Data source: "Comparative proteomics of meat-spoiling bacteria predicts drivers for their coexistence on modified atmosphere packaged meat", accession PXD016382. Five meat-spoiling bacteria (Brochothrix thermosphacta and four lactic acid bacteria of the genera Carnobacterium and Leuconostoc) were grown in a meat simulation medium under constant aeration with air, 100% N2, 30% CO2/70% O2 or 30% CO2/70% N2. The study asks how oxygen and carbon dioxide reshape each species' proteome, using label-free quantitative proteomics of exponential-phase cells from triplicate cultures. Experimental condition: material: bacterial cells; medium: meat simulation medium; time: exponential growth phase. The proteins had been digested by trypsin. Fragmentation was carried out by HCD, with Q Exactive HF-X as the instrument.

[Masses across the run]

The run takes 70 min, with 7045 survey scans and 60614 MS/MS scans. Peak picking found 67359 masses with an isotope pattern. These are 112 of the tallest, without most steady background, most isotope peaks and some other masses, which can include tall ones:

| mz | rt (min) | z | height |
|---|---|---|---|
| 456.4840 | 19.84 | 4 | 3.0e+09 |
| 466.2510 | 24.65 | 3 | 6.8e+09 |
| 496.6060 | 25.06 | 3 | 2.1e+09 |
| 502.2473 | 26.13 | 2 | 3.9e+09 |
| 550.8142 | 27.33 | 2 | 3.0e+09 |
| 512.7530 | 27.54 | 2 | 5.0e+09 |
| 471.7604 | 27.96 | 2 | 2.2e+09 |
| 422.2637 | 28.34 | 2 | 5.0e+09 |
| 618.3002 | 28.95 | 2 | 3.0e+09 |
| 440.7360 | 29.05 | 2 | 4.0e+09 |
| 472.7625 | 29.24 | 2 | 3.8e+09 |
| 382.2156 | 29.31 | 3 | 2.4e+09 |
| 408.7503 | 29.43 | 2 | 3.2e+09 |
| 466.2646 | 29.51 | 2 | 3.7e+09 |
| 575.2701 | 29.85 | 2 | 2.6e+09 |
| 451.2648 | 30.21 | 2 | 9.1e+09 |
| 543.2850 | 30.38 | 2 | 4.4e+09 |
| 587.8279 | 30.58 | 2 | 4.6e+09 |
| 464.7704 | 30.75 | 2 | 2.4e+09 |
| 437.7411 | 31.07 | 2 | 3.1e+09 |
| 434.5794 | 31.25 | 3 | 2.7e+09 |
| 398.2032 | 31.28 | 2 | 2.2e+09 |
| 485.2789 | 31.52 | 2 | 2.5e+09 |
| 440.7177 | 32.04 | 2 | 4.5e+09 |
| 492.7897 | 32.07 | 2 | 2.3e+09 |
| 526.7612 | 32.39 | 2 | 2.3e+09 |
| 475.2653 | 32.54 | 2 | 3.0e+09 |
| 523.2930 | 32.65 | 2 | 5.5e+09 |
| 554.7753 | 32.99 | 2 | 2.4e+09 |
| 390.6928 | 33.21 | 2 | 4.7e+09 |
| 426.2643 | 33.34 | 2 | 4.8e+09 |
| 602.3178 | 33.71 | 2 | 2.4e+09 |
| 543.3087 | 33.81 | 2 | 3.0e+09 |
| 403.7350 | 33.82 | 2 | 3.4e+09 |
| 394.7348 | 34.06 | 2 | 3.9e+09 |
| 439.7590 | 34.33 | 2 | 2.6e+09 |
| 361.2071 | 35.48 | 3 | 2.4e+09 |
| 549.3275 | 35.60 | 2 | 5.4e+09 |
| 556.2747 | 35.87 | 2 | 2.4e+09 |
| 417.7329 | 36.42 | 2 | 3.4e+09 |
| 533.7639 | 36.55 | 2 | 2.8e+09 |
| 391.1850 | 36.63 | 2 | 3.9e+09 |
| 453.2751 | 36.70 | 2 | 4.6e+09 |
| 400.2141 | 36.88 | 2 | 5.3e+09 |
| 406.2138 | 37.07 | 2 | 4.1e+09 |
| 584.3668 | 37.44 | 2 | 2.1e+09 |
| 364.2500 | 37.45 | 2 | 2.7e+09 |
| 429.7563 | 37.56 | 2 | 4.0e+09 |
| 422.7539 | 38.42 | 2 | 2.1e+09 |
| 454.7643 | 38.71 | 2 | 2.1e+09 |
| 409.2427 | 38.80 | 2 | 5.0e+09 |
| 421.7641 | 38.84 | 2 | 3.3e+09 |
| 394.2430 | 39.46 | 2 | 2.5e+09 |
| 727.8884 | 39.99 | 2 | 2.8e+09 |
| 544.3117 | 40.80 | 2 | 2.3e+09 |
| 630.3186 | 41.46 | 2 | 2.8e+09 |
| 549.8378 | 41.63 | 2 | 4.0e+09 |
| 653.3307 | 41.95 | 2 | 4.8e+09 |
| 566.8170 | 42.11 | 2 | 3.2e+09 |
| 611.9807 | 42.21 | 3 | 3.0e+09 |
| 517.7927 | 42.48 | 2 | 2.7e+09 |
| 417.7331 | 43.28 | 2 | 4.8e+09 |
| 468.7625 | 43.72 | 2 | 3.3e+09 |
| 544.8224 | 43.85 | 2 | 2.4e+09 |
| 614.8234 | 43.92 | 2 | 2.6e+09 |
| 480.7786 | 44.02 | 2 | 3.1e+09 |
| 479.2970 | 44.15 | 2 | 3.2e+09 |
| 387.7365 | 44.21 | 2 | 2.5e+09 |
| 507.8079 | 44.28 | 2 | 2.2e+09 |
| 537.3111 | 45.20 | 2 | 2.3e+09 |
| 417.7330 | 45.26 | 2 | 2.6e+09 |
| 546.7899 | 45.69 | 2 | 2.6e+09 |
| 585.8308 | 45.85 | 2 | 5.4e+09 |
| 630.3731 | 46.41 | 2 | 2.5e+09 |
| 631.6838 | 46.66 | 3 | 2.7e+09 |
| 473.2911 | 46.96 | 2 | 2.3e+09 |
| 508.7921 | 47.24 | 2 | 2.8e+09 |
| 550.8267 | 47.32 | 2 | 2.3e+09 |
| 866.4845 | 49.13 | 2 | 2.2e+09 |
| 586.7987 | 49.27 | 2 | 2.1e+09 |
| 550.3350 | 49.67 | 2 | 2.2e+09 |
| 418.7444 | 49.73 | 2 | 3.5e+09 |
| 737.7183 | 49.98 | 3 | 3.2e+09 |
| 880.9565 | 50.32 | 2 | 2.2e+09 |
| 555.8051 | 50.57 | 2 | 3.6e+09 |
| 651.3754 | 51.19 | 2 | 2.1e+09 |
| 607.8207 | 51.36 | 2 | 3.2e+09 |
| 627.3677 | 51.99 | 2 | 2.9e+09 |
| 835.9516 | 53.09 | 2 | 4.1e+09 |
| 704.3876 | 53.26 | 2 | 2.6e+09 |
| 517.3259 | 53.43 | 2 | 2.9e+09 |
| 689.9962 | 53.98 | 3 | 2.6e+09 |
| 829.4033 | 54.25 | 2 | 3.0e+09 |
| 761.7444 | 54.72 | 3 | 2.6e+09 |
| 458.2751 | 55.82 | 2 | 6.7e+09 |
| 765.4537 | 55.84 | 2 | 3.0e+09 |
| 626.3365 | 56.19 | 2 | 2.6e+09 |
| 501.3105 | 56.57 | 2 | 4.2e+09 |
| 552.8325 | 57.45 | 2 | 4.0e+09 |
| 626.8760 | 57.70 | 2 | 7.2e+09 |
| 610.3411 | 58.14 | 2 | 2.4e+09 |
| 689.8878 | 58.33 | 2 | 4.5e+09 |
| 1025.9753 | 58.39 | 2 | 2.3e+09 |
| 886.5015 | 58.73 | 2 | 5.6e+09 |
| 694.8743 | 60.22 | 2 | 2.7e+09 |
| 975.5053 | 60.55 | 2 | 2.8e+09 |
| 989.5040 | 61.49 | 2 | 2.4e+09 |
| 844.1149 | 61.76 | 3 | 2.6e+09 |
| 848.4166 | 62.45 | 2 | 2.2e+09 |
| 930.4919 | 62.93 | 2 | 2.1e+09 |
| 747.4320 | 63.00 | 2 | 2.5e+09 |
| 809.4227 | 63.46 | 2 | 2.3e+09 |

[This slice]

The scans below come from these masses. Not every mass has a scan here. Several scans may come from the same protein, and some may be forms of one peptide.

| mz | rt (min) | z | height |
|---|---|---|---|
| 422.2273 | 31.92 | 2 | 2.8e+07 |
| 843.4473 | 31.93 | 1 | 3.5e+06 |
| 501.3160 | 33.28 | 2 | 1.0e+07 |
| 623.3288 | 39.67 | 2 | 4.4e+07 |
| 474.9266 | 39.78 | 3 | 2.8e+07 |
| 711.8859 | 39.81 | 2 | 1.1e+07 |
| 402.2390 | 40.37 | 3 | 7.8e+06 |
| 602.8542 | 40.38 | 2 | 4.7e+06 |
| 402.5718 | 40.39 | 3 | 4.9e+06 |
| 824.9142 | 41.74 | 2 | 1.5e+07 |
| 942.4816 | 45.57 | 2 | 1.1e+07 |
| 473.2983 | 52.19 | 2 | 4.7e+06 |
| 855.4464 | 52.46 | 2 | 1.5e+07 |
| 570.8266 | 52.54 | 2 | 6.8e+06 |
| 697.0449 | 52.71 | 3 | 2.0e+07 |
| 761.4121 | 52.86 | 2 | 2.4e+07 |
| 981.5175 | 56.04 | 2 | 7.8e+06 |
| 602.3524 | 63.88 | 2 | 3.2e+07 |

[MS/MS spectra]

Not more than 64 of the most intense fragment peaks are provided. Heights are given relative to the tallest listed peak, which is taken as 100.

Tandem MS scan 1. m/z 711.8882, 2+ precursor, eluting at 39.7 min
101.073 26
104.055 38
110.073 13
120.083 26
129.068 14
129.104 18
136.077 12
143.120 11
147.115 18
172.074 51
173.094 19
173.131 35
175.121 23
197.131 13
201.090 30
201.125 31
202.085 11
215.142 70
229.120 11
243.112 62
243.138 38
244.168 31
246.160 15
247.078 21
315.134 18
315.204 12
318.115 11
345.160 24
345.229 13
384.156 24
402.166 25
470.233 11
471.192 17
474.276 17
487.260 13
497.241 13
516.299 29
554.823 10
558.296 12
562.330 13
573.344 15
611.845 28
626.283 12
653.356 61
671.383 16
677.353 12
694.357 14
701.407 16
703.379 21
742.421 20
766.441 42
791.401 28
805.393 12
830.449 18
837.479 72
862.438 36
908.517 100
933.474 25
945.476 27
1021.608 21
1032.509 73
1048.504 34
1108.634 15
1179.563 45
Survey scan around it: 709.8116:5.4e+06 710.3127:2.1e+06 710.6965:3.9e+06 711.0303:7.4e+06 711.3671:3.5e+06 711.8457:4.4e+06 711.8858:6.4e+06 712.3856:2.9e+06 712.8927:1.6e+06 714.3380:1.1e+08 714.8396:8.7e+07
Annotated peaks:
  175.121 y1 +R
  516.299 y4 +NLN
  653.356 y5 +H
  766.441 y6 +L
  837.479 y7 +A
  908.517 y8 +A
  1021.608 y9 +L
  1108.634 y10 +S
  554.823 y10++
  611.845 y11++ +N
  201.090 b2 +AE
  315.134 b3 +N
  402.166 b4 +S
  384.156 b4-H2O
  497.241 b5-H2O
  173.094 a2
  703.379 p-NH3++
  110.073 immonium H
Shortlist: {"AENSLAALHNLNR": "99%"}
Further peaks fit a co-eluting peptide: GNAFSDEQVEVAR (2+, m/z 711.35): b2 172.074, b3 243.112, y2 246.160, y3 345.229, y4 474.276, y5 573.344, y6 701.407, y7 830.449, y8 945.476, y9 1032.509

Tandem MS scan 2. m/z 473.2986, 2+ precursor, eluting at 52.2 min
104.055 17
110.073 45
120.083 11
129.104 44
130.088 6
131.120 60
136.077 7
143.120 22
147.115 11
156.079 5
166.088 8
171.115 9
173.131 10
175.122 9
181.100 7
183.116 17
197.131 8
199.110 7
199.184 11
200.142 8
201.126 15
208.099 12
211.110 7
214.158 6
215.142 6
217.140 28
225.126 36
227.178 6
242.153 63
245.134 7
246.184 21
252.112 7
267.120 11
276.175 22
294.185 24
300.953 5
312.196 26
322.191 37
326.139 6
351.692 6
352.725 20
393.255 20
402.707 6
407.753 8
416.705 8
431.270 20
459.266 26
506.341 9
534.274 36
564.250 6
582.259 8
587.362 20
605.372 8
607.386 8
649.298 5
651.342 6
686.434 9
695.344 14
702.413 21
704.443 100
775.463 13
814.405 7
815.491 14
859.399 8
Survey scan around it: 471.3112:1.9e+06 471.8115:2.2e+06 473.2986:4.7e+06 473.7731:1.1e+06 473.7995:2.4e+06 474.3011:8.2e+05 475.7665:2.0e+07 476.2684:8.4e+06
Annotated peaks:
  246.184 y2 +KV
  393.255 y3 +F
  506.341 y4 +L
  607.386 y5 +T
  704.443 y6 +P
  352.725 y6++
  242.153 b2 +IQ
  686.434 y6-H2O
  407.753 y7-H2O++
  225.126 b2-NH3
  214.158 a2
  294.185 internal-PTL-H2O
  312.196 internal-PTL
  459.266 internal-PTLF
  587.362 internal-PTLFK
  120.083 immonium F
Shortlist: {"IQPTLFKV": "90%"}

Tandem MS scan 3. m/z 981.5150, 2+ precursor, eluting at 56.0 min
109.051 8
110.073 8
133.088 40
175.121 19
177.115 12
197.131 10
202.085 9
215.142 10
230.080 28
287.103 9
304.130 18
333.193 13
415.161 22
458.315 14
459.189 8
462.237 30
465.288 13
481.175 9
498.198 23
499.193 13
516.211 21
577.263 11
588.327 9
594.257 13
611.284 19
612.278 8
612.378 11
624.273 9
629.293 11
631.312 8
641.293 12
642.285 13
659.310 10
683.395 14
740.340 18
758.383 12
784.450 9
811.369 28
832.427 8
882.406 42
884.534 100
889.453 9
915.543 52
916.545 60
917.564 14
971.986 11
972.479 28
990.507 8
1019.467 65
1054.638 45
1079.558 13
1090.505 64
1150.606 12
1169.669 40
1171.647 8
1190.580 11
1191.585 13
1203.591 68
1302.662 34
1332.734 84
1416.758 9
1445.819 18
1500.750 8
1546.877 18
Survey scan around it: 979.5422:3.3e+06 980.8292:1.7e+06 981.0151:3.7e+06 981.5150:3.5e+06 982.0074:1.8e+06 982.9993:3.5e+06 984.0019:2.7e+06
Annotated peaks:
  175.121 y1 +R
  458.315 y4 +ALV
  884.534 y8
  1054.638 y10 +GL
  1169.669 y11 +D
  1332.734 y12 +Y
  1445.819 y13 +I
  1546.877 y14 +T
  230.080 b2 +ND
  287.103 b3 +G
  415.161 b4 +Q
  516.211 b5 +T
  629.293 b6 +I
  498.198 b5-H2O
  611.284 b6-H2O
  612.278 b6-NH3
  202.085 a2
Shortlist: {"NDGQTIYDGLPTEVALVR with an M+1 precursor": "99%"}

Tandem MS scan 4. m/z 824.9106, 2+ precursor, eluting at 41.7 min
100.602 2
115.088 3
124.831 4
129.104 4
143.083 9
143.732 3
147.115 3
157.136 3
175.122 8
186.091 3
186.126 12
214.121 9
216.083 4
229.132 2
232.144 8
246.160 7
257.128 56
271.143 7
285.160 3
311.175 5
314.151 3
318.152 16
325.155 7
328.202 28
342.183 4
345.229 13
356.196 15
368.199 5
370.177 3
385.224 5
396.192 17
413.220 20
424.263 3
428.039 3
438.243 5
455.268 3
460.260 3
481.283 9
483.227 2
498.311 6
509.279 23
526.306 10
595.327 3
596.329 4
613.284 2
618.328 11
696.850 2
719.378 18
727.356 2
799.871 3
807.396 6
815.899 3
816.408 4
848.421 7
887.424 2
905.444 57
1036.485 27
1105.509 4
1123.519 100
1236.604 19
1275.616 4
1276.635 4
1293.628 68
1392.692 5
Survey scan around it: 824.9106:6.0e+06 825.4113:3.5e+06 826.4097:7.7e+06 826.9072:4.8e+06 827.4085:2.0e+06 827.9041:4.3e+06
Annotated peaks:
  175.122 y1 +R
  246.160 y2 +A
  345.229 y3 +V
  460.260 y4 +D
  618.328 y6 +GT
  719.378 y7 +T
  848.421 y8 +E
  905.444 y9 +G
  1036.485 y10 +M
  1123.519 y11 +S
  1236.604 y12 +I
  1293.628 y13 +G
  1392.692 y14 +V
  696.850 y14++
  143.083 b2 +AA
  257.128 b3 +N
  356.196 b4 +V
  413.220 b5 +G
  526.306 b6 +I
  328.202 y3-NH3
  1105.509 y11-H2O
  1275.616 y13-H2O
  396.192 b5-NH3
  509.279 b6-NH3
  595.327 b7-H2O
  727.356 b8-NH3
  115.088 a2
  229.132 a3
  385.224 a5
  498.311 a6
  815.899 p-H2O++
  186.091 internal-AN
  186.126 internal-NV-CO
  214.121 internal-NV
  271.143 internal-NVG
  285.160 internal-ANV
  342.183 internal-ANVG
  816.408 p-H2O++ M+1
Shortlist: {"AANVGISMGETGTDVAR": "99%"}

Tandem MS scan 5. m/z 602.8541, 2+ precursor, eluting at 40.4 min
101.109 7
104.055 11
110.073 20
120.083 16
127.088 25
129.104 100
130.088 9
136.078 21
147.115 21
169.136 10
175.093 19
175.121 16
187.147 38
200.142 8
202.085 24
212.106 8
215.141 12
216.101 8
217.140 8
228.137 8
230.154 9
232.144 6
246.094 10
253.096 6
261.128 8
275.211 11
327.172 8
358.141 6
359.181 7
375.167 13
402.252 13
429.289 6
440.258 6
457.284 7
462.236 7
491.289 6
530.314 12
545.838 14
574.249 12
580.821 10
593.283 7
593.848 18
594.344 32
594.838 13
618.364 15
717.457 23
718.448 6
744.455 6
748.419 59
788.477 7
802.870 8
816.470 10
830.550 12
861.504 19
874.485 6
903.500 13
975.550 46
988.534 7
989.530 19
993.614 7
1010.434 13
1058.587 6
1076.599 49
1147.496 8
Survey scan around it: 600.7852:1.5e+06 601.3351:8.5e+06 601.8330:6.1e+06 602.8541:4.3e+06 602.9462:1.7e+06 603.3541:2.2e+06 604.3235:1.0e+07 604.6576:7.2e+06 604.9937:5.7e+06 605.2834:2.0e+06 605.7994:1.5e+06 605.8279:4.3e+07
Annotated peaks:
  175.121 y1 +R
  232.144 y2 +G
  402.252 y4 +GL
  530.314 y5 +Q
  748.419 y7 +FA
  861.504 y8 +L
  975.550 y9 +N
  1076.599 y10 +T
  230.154 b2 +KT
  457.284 b4 +NL
  1058.587 y10-H2O
  327.172 b3-NH3
  440.258 b4-NH3
  101.109 a1
  429.289 a4
  593.848 p-H2O++
  594.344 p-NH3++
  228.137 internal-GLG
  120.083 immonium F
Shortlist: {"KTNLFAQGLGR": "99%"}
Further peaks fit a co-eluting peptide: AMMNIVHGSDSAMSAER (3+, m/z 602.94): y4 462.236, y5 593.283, y10 1010.434, y11 1147.496

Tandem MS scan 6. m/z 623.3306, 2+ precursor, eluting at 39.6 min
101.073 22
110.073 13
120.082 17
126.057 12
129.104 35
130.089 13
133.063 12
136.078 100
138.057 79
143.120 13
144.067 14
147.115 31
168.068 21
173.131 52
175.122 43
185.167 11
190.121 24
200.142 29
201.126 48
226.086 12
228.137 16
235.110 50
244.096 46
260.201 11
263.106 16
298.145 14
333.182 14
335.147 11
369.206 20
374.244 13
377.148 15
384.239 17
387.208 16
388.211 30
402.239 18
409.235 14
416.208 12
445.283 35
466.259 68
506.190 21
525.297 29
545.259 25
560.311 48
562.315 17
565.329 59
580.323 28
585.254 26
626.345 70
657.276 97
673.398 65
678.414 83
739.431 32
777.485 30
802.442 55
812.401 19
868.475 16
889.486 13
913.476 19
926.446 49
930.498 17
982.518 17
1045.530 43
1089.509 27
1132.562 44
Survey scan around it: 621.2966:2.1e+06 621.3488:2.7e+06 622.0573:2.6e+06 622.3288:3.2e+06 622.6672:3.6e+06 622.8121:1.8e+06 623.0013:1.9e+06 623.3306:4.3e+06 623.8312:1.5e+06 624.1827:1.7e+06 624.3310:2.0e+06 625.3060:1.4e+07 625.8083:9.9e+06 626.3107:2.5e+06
Annotated peaks:
  147.115 y1 +K
  260.201 y2 +I
  374.244 y3 +N
  445.283 y4 +A
  560.311 y5 +D
  673.398 y6 +L
  802.442 y7 +E
  930.498 y8 +Q
  1045.530 y9 +D
  1132.562 y10 +S
  201.126 b2 +LS
  129.104 y1-H2O
  130.089 y1-NH3
  913.476 y8-NH3
  298.145 b3-H2O
  173.131 a2
  101.073 immonium Q
Shortlist: {"LSDQELDANIK": "99%"}

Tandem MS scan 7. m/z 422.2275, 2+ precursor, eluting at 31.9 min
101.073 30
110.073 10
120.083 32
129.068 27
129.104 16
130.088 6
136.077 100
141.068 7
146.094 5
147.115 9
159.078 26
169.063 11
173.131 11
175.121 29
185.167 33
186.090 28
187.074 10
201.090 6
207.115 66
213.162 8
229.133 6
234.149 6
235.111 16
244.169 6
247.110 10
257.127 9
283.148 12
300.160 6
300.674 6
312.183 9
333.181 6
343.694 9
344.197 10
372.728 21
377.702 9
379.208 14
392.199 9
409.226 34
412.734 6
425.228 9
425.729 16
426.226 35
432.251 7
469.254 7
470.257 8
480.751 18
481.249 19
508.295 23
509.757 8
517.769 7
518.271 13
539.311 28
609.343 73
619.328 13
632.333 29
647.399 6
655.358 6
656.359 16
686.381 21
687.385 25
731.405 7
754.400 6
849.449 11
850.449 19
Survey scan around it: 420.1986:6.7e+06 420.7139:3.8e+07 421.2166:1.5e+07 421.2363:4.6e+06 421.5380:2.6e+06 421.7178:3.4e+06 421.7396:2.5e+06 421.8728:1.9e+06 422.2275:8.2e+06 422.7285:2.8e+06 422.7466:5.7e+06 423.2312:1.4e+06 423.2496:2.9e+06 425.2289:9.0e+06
Annotated peaks:
  175.121 y1 +R
  409.226 y3 +YA
  508.295 y4 +V
  609.343 y5 +T
  235.111 b2 +AY
  229.133 y2-NH3
  392.199 y3-NH3
  754.400 y6-H2O
  377.702 y6-H2O++
  207.115 a2
  136.077 immonium Y
Shortlist: {"AYTVYAR": "90%"}

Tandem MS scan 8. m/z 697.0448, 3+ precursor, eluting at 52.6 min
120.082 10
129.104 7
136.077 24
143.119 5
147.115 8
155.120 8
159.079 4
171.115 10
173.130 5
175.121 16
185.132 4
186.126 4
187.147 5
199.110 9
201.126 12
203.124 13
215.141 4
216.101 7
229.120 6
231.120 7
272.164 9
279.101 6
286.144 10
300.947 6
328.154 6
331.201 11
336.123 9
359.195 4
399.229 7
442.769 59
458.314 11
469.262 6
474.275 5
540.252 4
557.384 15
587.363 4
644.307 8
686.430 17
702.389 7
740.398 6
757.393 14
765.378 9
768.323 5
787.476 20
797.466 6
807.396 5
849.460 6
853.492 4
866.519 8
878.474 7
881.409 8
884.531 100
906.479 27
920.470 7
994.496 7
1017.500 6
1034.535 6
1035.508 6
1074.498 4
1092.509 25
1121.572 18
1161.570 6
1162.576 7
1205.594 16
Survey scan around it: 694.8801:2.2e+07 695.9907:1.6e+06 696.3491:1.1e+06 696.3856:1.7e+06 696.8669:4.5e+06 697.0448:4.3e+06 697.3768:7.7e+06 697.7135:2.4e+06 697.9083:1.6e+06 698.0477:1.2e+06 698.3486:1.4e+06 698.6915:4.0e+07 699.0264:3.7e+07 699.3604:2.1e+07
Annotated peaks:
  175.121 y1 +R
  458.314 y4 +ALV
  557.384 y5 +V
  686.430 y6 +E
  787.476 y7 +T
  884.531 y8 +P
  442.769 y8++
  644.307 b6
  757.393 b7 +I
  1092.509 b10 +YDG
  1205.594 b11 +L
  866.519 y8-H2O
  1074.498 b10-H2O
  807.396 b15-H2O++
  143.119 internal-GL-CO
  171.115 internal-GL
  185.132 internal-AL
  187.147 internal-TI-CO
  199.110 internal-PT
  201.126 internal-EV-CO
  215.141 internal-TI
  229.120 internal-EV
  279.101 internal-YD
  286.144 internal-DGL
  328.154 internal-PTE
  336.123 internal-YDG
  136.077 immonium Y
Shortlist: {"KNDGQTIYDGLPTEVALVR": "99%"}
Further peaks fit a co-eluting peptide: TGISQGFDIDIAR (2+, m/z 696.87): b2 159.079, b3 272.164, b4 359.195, y4 474.275, y6 702.389, y7 849.460, y8 906.479, y9 1034.535, y10 1121.572

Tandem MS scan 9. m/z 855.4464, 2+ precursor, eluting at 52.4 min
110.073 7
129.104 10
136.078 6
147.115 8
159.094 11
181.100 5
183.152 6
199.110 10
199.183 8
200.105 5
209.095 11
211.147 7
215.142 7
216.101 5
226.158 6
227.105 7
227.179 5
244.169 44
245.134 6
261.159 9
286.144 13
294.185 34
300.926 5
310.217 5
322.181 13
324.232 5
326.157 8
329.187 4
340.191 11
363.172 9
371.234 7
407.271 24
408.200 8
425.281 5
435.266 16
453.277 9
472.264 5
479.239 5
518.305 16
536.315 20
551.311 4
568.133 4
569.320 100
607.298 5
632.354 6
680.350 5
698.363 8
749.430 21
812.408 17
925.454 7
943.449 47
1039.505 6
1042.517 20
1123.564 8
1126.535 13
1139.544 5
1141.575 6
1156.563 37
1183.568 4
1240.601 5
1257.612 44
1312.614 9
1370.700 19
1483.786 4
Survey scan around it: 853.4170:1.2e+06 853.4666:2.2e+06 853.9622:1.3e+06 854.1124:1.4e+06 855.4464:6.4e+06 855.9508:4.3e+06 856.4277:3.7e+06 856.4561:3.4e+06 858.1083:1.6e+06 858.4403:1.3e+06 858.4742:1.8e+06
Annotated peaks:
  147.115 y1 +K
  244.169 y2 +P
  472.264 y4 +PM
  569.320 y5 +P
  698.363 y6 +E
  812.408 y7 +N
  943.449 y8 +M
  1042.517 y9 +V
  1156.563 y10 +N
  1257.612 y11 +T
  1370.700 y12 +L
  1483.786 y13 +I
  227.105 b2 +EP
  340.191 b3 +I
  453.277 b4 +L
  1141.575 b10
  129.104 y1-H2O
  226.158 y2-H2O
  680.350 y6-H2O
  1139.544 y10-NH3
  209.095 b2-H2O
  322.181 b3-H2O
  435.266 b4-H2O
  536.315 b5-H2O
  749.430 b7-H2O
  1123.564 b10-H2O
  199.110 a2
  425.281 a4
  183.152 internal-PI-CO
  199.183 internal-IL-CO
  211.147 internal-PI
  215.142 internal-LT
  216.101 internal-TN
  227.179 internal-IL
  324.232 internal-PIL
  326.157 internal-PPM
  329.187 internal-LTN
Shortlist: {"EPILTNVMNEPPMPK": "99%"}
Further peaks fit a co-eluting peptide: IDGLWSNAPYTMSGAK (2+, m/z 855.92): b3 286.144, y9 925.454, y10 1039.505, y11 1126.535, y12 1312.614

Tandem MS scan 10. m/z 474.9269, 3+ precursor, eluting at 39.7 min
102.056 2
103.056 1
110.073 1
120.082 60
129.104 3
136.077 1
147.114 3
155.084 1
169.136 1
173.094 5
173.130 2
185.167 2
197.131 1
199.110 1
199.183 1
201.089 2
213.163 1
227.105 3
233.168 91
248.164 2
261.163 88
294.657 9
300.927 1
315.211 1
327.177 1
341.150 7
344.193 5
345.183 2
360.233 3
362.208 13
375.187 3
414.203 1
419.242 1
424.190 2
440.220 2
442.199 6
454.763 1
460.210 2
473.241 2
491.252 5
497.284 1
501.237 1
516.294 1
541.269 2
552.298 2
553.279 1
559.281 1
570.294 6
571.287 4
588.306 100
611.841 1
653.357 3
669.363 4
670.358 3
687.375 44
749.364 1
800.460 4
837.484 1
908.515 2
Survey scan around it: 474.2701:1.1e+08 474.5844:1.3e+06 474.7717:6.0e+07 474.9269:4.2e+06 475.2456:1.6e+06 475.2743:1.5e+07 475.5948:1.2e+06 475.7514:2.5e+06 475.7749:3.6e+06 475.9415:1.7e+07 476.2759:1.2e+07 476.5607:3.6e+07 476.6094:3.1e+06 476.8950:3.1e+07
The same neutral mass as scan 1, in a different charge state and at about the same time. Recurring here: scan 1's b2, y4, y5, y7, y8 and y11++.
Annotated peaks:
  516.294 y4
  653.357 y5 +H
  327.177 y5++
  837.484 y7 +AL
  419.242 y7++
  908.515 y8 +A
  454.763 y8++
  611.841 y11++ +NSL
  201.089 b2 +AE
  173.094 a2
  102.056 immonium E
  110.073 immonium H
Shortlist: {"AENSLAALHNLNR": "90%"}

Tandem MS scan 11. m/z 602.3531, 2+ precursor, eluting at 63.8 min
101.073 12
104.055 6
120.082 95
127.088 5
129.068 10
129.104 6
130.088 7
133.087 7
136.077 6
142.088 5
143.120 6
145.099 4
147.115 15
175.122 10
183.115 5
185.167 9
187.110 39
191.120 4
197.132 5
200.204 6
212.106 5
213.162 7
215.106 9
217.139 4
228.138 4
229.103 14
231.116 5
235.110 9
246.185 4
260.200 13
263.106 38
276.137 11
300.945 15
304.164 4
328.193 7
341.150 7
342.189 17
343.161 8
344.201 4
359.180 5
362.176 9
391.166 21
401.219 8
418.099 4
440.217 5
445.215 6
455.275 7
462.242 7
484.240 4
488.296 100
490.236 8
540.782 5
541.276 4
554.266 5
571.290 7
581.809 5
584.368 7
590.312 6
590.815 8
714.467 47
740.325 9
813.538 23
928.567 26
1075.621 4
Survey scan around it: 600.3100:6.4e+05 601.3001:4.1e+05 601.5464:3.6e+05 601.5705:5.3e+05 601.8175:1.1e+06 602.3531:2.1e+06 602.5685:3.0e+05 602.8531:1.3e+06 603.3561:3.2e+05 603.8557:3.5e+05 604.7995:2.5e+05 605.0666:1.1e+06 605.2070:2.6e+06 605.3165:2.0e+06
Annotated peaks:
  147.115 y1 +K
  260.200 y2 +I
  488.296 y4 +PM
  714.467 y6 +LL
  813.538 y7 +V
  928.567 y8 +D
  129.068 b2 +GA
  276.137 b3 +F
  391.166 b4 +D
  490.236 b5 +V
  129.104 y1-H2O
  130.088 y1-NH3
  101.073 a2
  462.242 a5
  185.167 internal-VL-CO
  187.110 internal-DV-CO
  213.162 internal-VL
  215.106 internal-DV
  229.103 internal-PM
  235.110 internal-FD-CO
  263.106 internal-FD
  328.193 internal-DVL
  342.189 internal-LPM
  362.176 internal-FDV
  455.275 internal-LLPM
  104.055 immonium M
  120.082 immonium F
Shortlist: {"GAFDVLLPMIK": "99%"}

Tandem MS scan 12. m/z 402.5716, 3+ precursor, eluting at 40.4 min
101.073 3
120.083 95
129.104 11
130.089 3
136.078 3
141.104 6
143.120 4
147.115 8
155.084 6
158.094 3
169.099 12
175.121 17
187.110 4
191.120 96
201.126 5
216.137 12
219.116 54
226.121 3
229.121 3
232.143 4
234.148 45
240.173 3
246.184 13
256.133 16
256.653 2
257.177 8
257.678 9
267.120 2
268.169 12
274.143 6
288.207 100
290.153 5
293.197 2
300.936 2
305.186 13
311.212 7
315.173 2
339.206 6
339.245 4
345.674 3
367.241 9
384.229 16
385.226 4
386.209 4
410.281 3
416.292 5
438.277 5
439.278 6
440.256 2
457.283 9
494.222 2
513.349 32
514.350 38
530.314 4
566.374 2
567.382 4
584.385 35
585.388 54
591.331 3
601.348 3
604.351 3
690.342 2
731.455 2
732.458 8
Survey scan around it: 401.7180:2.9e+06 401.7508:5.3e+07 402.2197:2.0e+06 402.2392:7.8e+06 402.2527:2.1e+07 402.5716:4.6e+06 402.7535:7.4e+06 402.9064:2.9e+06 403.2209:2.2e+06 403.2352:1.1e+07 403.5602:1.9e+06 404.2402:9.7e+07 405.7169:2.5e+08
Annotated peaks:
  175.121 y1 +R
  232.143 y2 +G
  530.314 y5 +QGL
  601.348 y6 +A
  457.283 b4
  604.351 b5 +F
  158.094 y1-NH3
  385.226 y4-NH3
  440.256 b4-NH3
  101.073 immonium Q
  120.083 immonium F
Shortlist: {"KTNLFAQGLGR with an M+1 precursor": "65%"}

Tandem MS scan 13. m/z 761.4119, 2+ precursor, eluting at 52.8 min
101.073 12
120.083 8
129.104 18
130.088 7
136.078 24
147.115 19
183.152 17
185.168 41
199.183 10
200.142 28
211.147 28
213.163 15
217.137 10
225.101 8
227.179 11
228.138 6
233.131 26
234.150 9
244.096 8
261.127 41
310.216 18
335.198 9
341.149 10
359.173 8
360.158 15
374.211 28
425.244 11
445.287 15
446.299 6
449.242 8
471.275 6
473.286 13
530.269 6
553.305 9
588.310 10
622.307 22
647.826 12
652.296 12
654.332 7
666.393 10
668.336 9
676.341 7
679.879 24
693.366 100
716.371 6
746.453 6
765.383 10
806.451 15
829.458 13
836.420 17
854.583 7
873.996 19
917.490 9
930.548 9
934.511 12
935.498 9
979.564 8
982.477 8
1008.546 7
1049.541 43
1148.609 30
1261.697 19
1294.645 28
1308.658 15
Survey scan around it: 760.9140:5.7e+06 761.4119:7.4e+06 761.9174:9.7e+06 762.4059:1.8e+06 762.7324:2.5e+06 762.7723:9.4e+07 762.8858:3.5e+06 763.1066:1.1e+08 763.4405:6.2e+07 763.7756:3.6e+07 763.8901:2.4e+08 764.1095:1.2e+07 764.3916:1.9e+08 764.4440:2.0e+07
Annotated peaks:
  147.115 y1 +K
  335.198 y3 +ST
  449.242 y4 +N
  693.366 y6 +PF
  806.451 y7 +I
  934.511 y8 +Q
  1049.541 y9 +D
  1148.609 y10 +V
  1261.697 y11 +L
  679.879 y12++ +P
  261.127 b2 +YP
  374.211 b3 +L
  473.286 b4 +V
  588.310 b5 +D
  716.371 b6 +Q
  829.458 b7 +I
  129.104 y1-H2O
  130.088 y1-NH3
  676.341 y6-NH3
  917.490 y8-NH3
  233.131 a2
  445.287 a4
  183.152 internal-PL-CO
  185.168 internal-LV-CO
  211.147 internal-PL
  213.163 internal-LV
  244.096 internal-DQ
  310.216 internal-PLV
  425.244 internal-PLVD
  553.305 internal-PLVDQ
  666.393 internal-PLVDQI
  101.073 immonium Q
  120.083 immonium F
  136.078 immonium Y
Shortlist: {"YPLVDQIPFNSTK": "99%"}
Further peaks fit a co-eluting peptide: NIPFDVALSSDTSR (2+, m/z 761.39): b2 228.138, y6 652.296, y7 765.383, y8 836.420, y9 935.498, y12 1294.645

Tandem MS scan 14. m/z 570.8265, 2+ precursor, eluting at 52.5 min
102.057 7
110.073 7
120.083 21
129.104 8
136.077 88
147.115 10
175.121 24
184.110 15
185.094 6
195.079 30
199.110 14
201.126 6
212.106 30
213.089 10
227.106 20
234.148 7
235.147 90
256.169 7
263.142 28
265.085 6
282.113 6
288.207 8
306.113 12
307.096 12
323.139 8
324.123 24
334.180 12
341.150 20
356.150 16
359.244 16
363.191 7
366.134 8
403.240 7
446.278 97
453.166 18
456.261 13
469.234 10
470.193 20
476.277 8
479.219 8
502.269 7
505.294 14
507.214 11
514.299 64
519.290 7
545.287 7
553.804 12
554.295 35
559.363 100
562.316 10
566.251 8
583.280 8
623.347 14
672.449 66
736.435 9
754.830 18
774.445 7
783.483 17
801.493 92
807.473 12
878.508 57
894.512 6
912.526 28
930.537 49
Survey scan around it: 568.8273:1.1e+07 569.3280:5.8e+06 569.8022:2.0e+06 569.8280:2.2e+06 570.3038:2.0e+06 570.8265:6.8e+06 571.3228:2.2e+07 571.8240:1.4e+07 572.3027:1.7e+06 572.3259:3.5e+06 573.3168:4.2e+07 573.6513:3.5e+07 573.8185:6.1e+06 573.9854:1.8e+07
Annotated peaks:
  147.115 y1 +K
  234.148 y2 +S
  363.191 y3 +E
  476.277 y4 +L
  623.347 y5 +F
  736.435 y6 +I
  807.473 y7 +A
  878.508 y8 +A
  263.142 b2 +YV
  334.180 b3 +A
  129.104 y1-H2O
  235.147 a2
  562.316 p-NH3++
  256.169 internal-AAI
  403.240 internal-AAIF
  102.057 immonium E
  120.083 immonium F
  136.077 immonium Y
Shortlist: {"YVAAIFLESK": "99%"}
Further peaks fit a co-eluting peptide: NPEELISALR (2+, m/z 571.32): y1 175.121, b2 212.106, y2 288.207, b3 341.150, y3 359.244, y4 446.278, b4 470.193, y5 559.363, b5 583.280, y6 672.449, y7 801.493, y8 930.537

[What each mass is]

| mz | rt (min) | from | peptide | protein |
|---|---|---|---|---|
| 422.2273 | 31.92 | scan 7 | AYTVYAR | Cation-transporting ATPase (A0ABM9V9F5) |
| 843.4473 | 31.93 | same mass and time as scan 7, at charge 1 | AYTVYAR | Cation-transporting ATPase (A0ABM9V9F5) |
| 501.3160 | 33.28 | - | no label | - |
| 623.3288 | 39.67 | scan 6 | LSDQELDANIK | Cation-transporting ATPase (A0ABM9V9F5) |
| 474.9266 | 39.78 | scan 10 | AENSLAALHNLNR | Cation-transporting ATPase (A0ABM9V9F5) |
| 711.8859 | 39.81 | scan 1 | AENSLAALHNLNR | Cation-transporting ATPase (A0ABM9V9F5) |
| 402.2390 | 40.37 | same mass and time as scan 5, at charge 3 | KTNLFAQGLGR | Cation-transporting ATPase (A0ABM9V9F5) |
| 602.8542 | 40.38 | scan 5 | KTNLFAQGLGR | Cation-transporting ATPase (A0ABM9V9F5) |
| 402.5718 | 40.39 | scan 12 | KTNLFAQGLGR with an M+1 precursor (uncertain) | Cation-transporting ATPase (A0ABM9V9F5), if the peptide is right |
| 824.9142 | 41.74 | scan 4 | AANVGISMGETGTDVAR | Cation-transporting ATPase (A0ABM9V9F5) |
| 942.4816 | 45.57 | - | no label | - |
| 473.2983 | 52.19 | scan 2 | IQPTLFKV | Cation-transporting ATPase (A0ABM9V9F5) |
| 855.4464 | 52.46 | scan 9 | EPILTNVMNEPPMPK | Cation-transporting ATPase (A0ABM9V9F5) |
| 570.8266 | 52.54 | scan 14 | YVAAIFLESK | Glycosyltransferase family 2 protein (A0A9Q3XSU7) |
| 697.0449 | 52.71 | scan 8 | KNDGQTIYDGLPTEVALVR | Cation-transporting ATPase (A0ABM9V9F5) |
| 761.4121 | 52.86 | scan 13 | YPLVDQIPFNSTK | Cation-transporting ATPase (A0ABM9V9F5) |
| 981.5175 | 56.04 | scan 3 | NDGQTIYDGLPTEVALVR with an M+1 precursor | Cation-transporting ATPase (A0ABM9V9F5) |
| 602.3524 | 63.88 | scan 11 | GAFDVLLPMIK | Cation-transporting ATPase (A0ABM9V9F5) |

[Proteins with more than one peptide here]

- Scans 1, 2, 3, 4, 5, 6, 7, 8, 9, 10, 11 and 13: 11 peptides of Cation-transporting ATPase (C122C_1783, A0ABM9V9F5). These scans cover residues 107-119, 386-404, 419-431, 451-461, 572-589, 624-640, 722-747 and 872-879 of its 879 residues. Scan 12 may belong here too.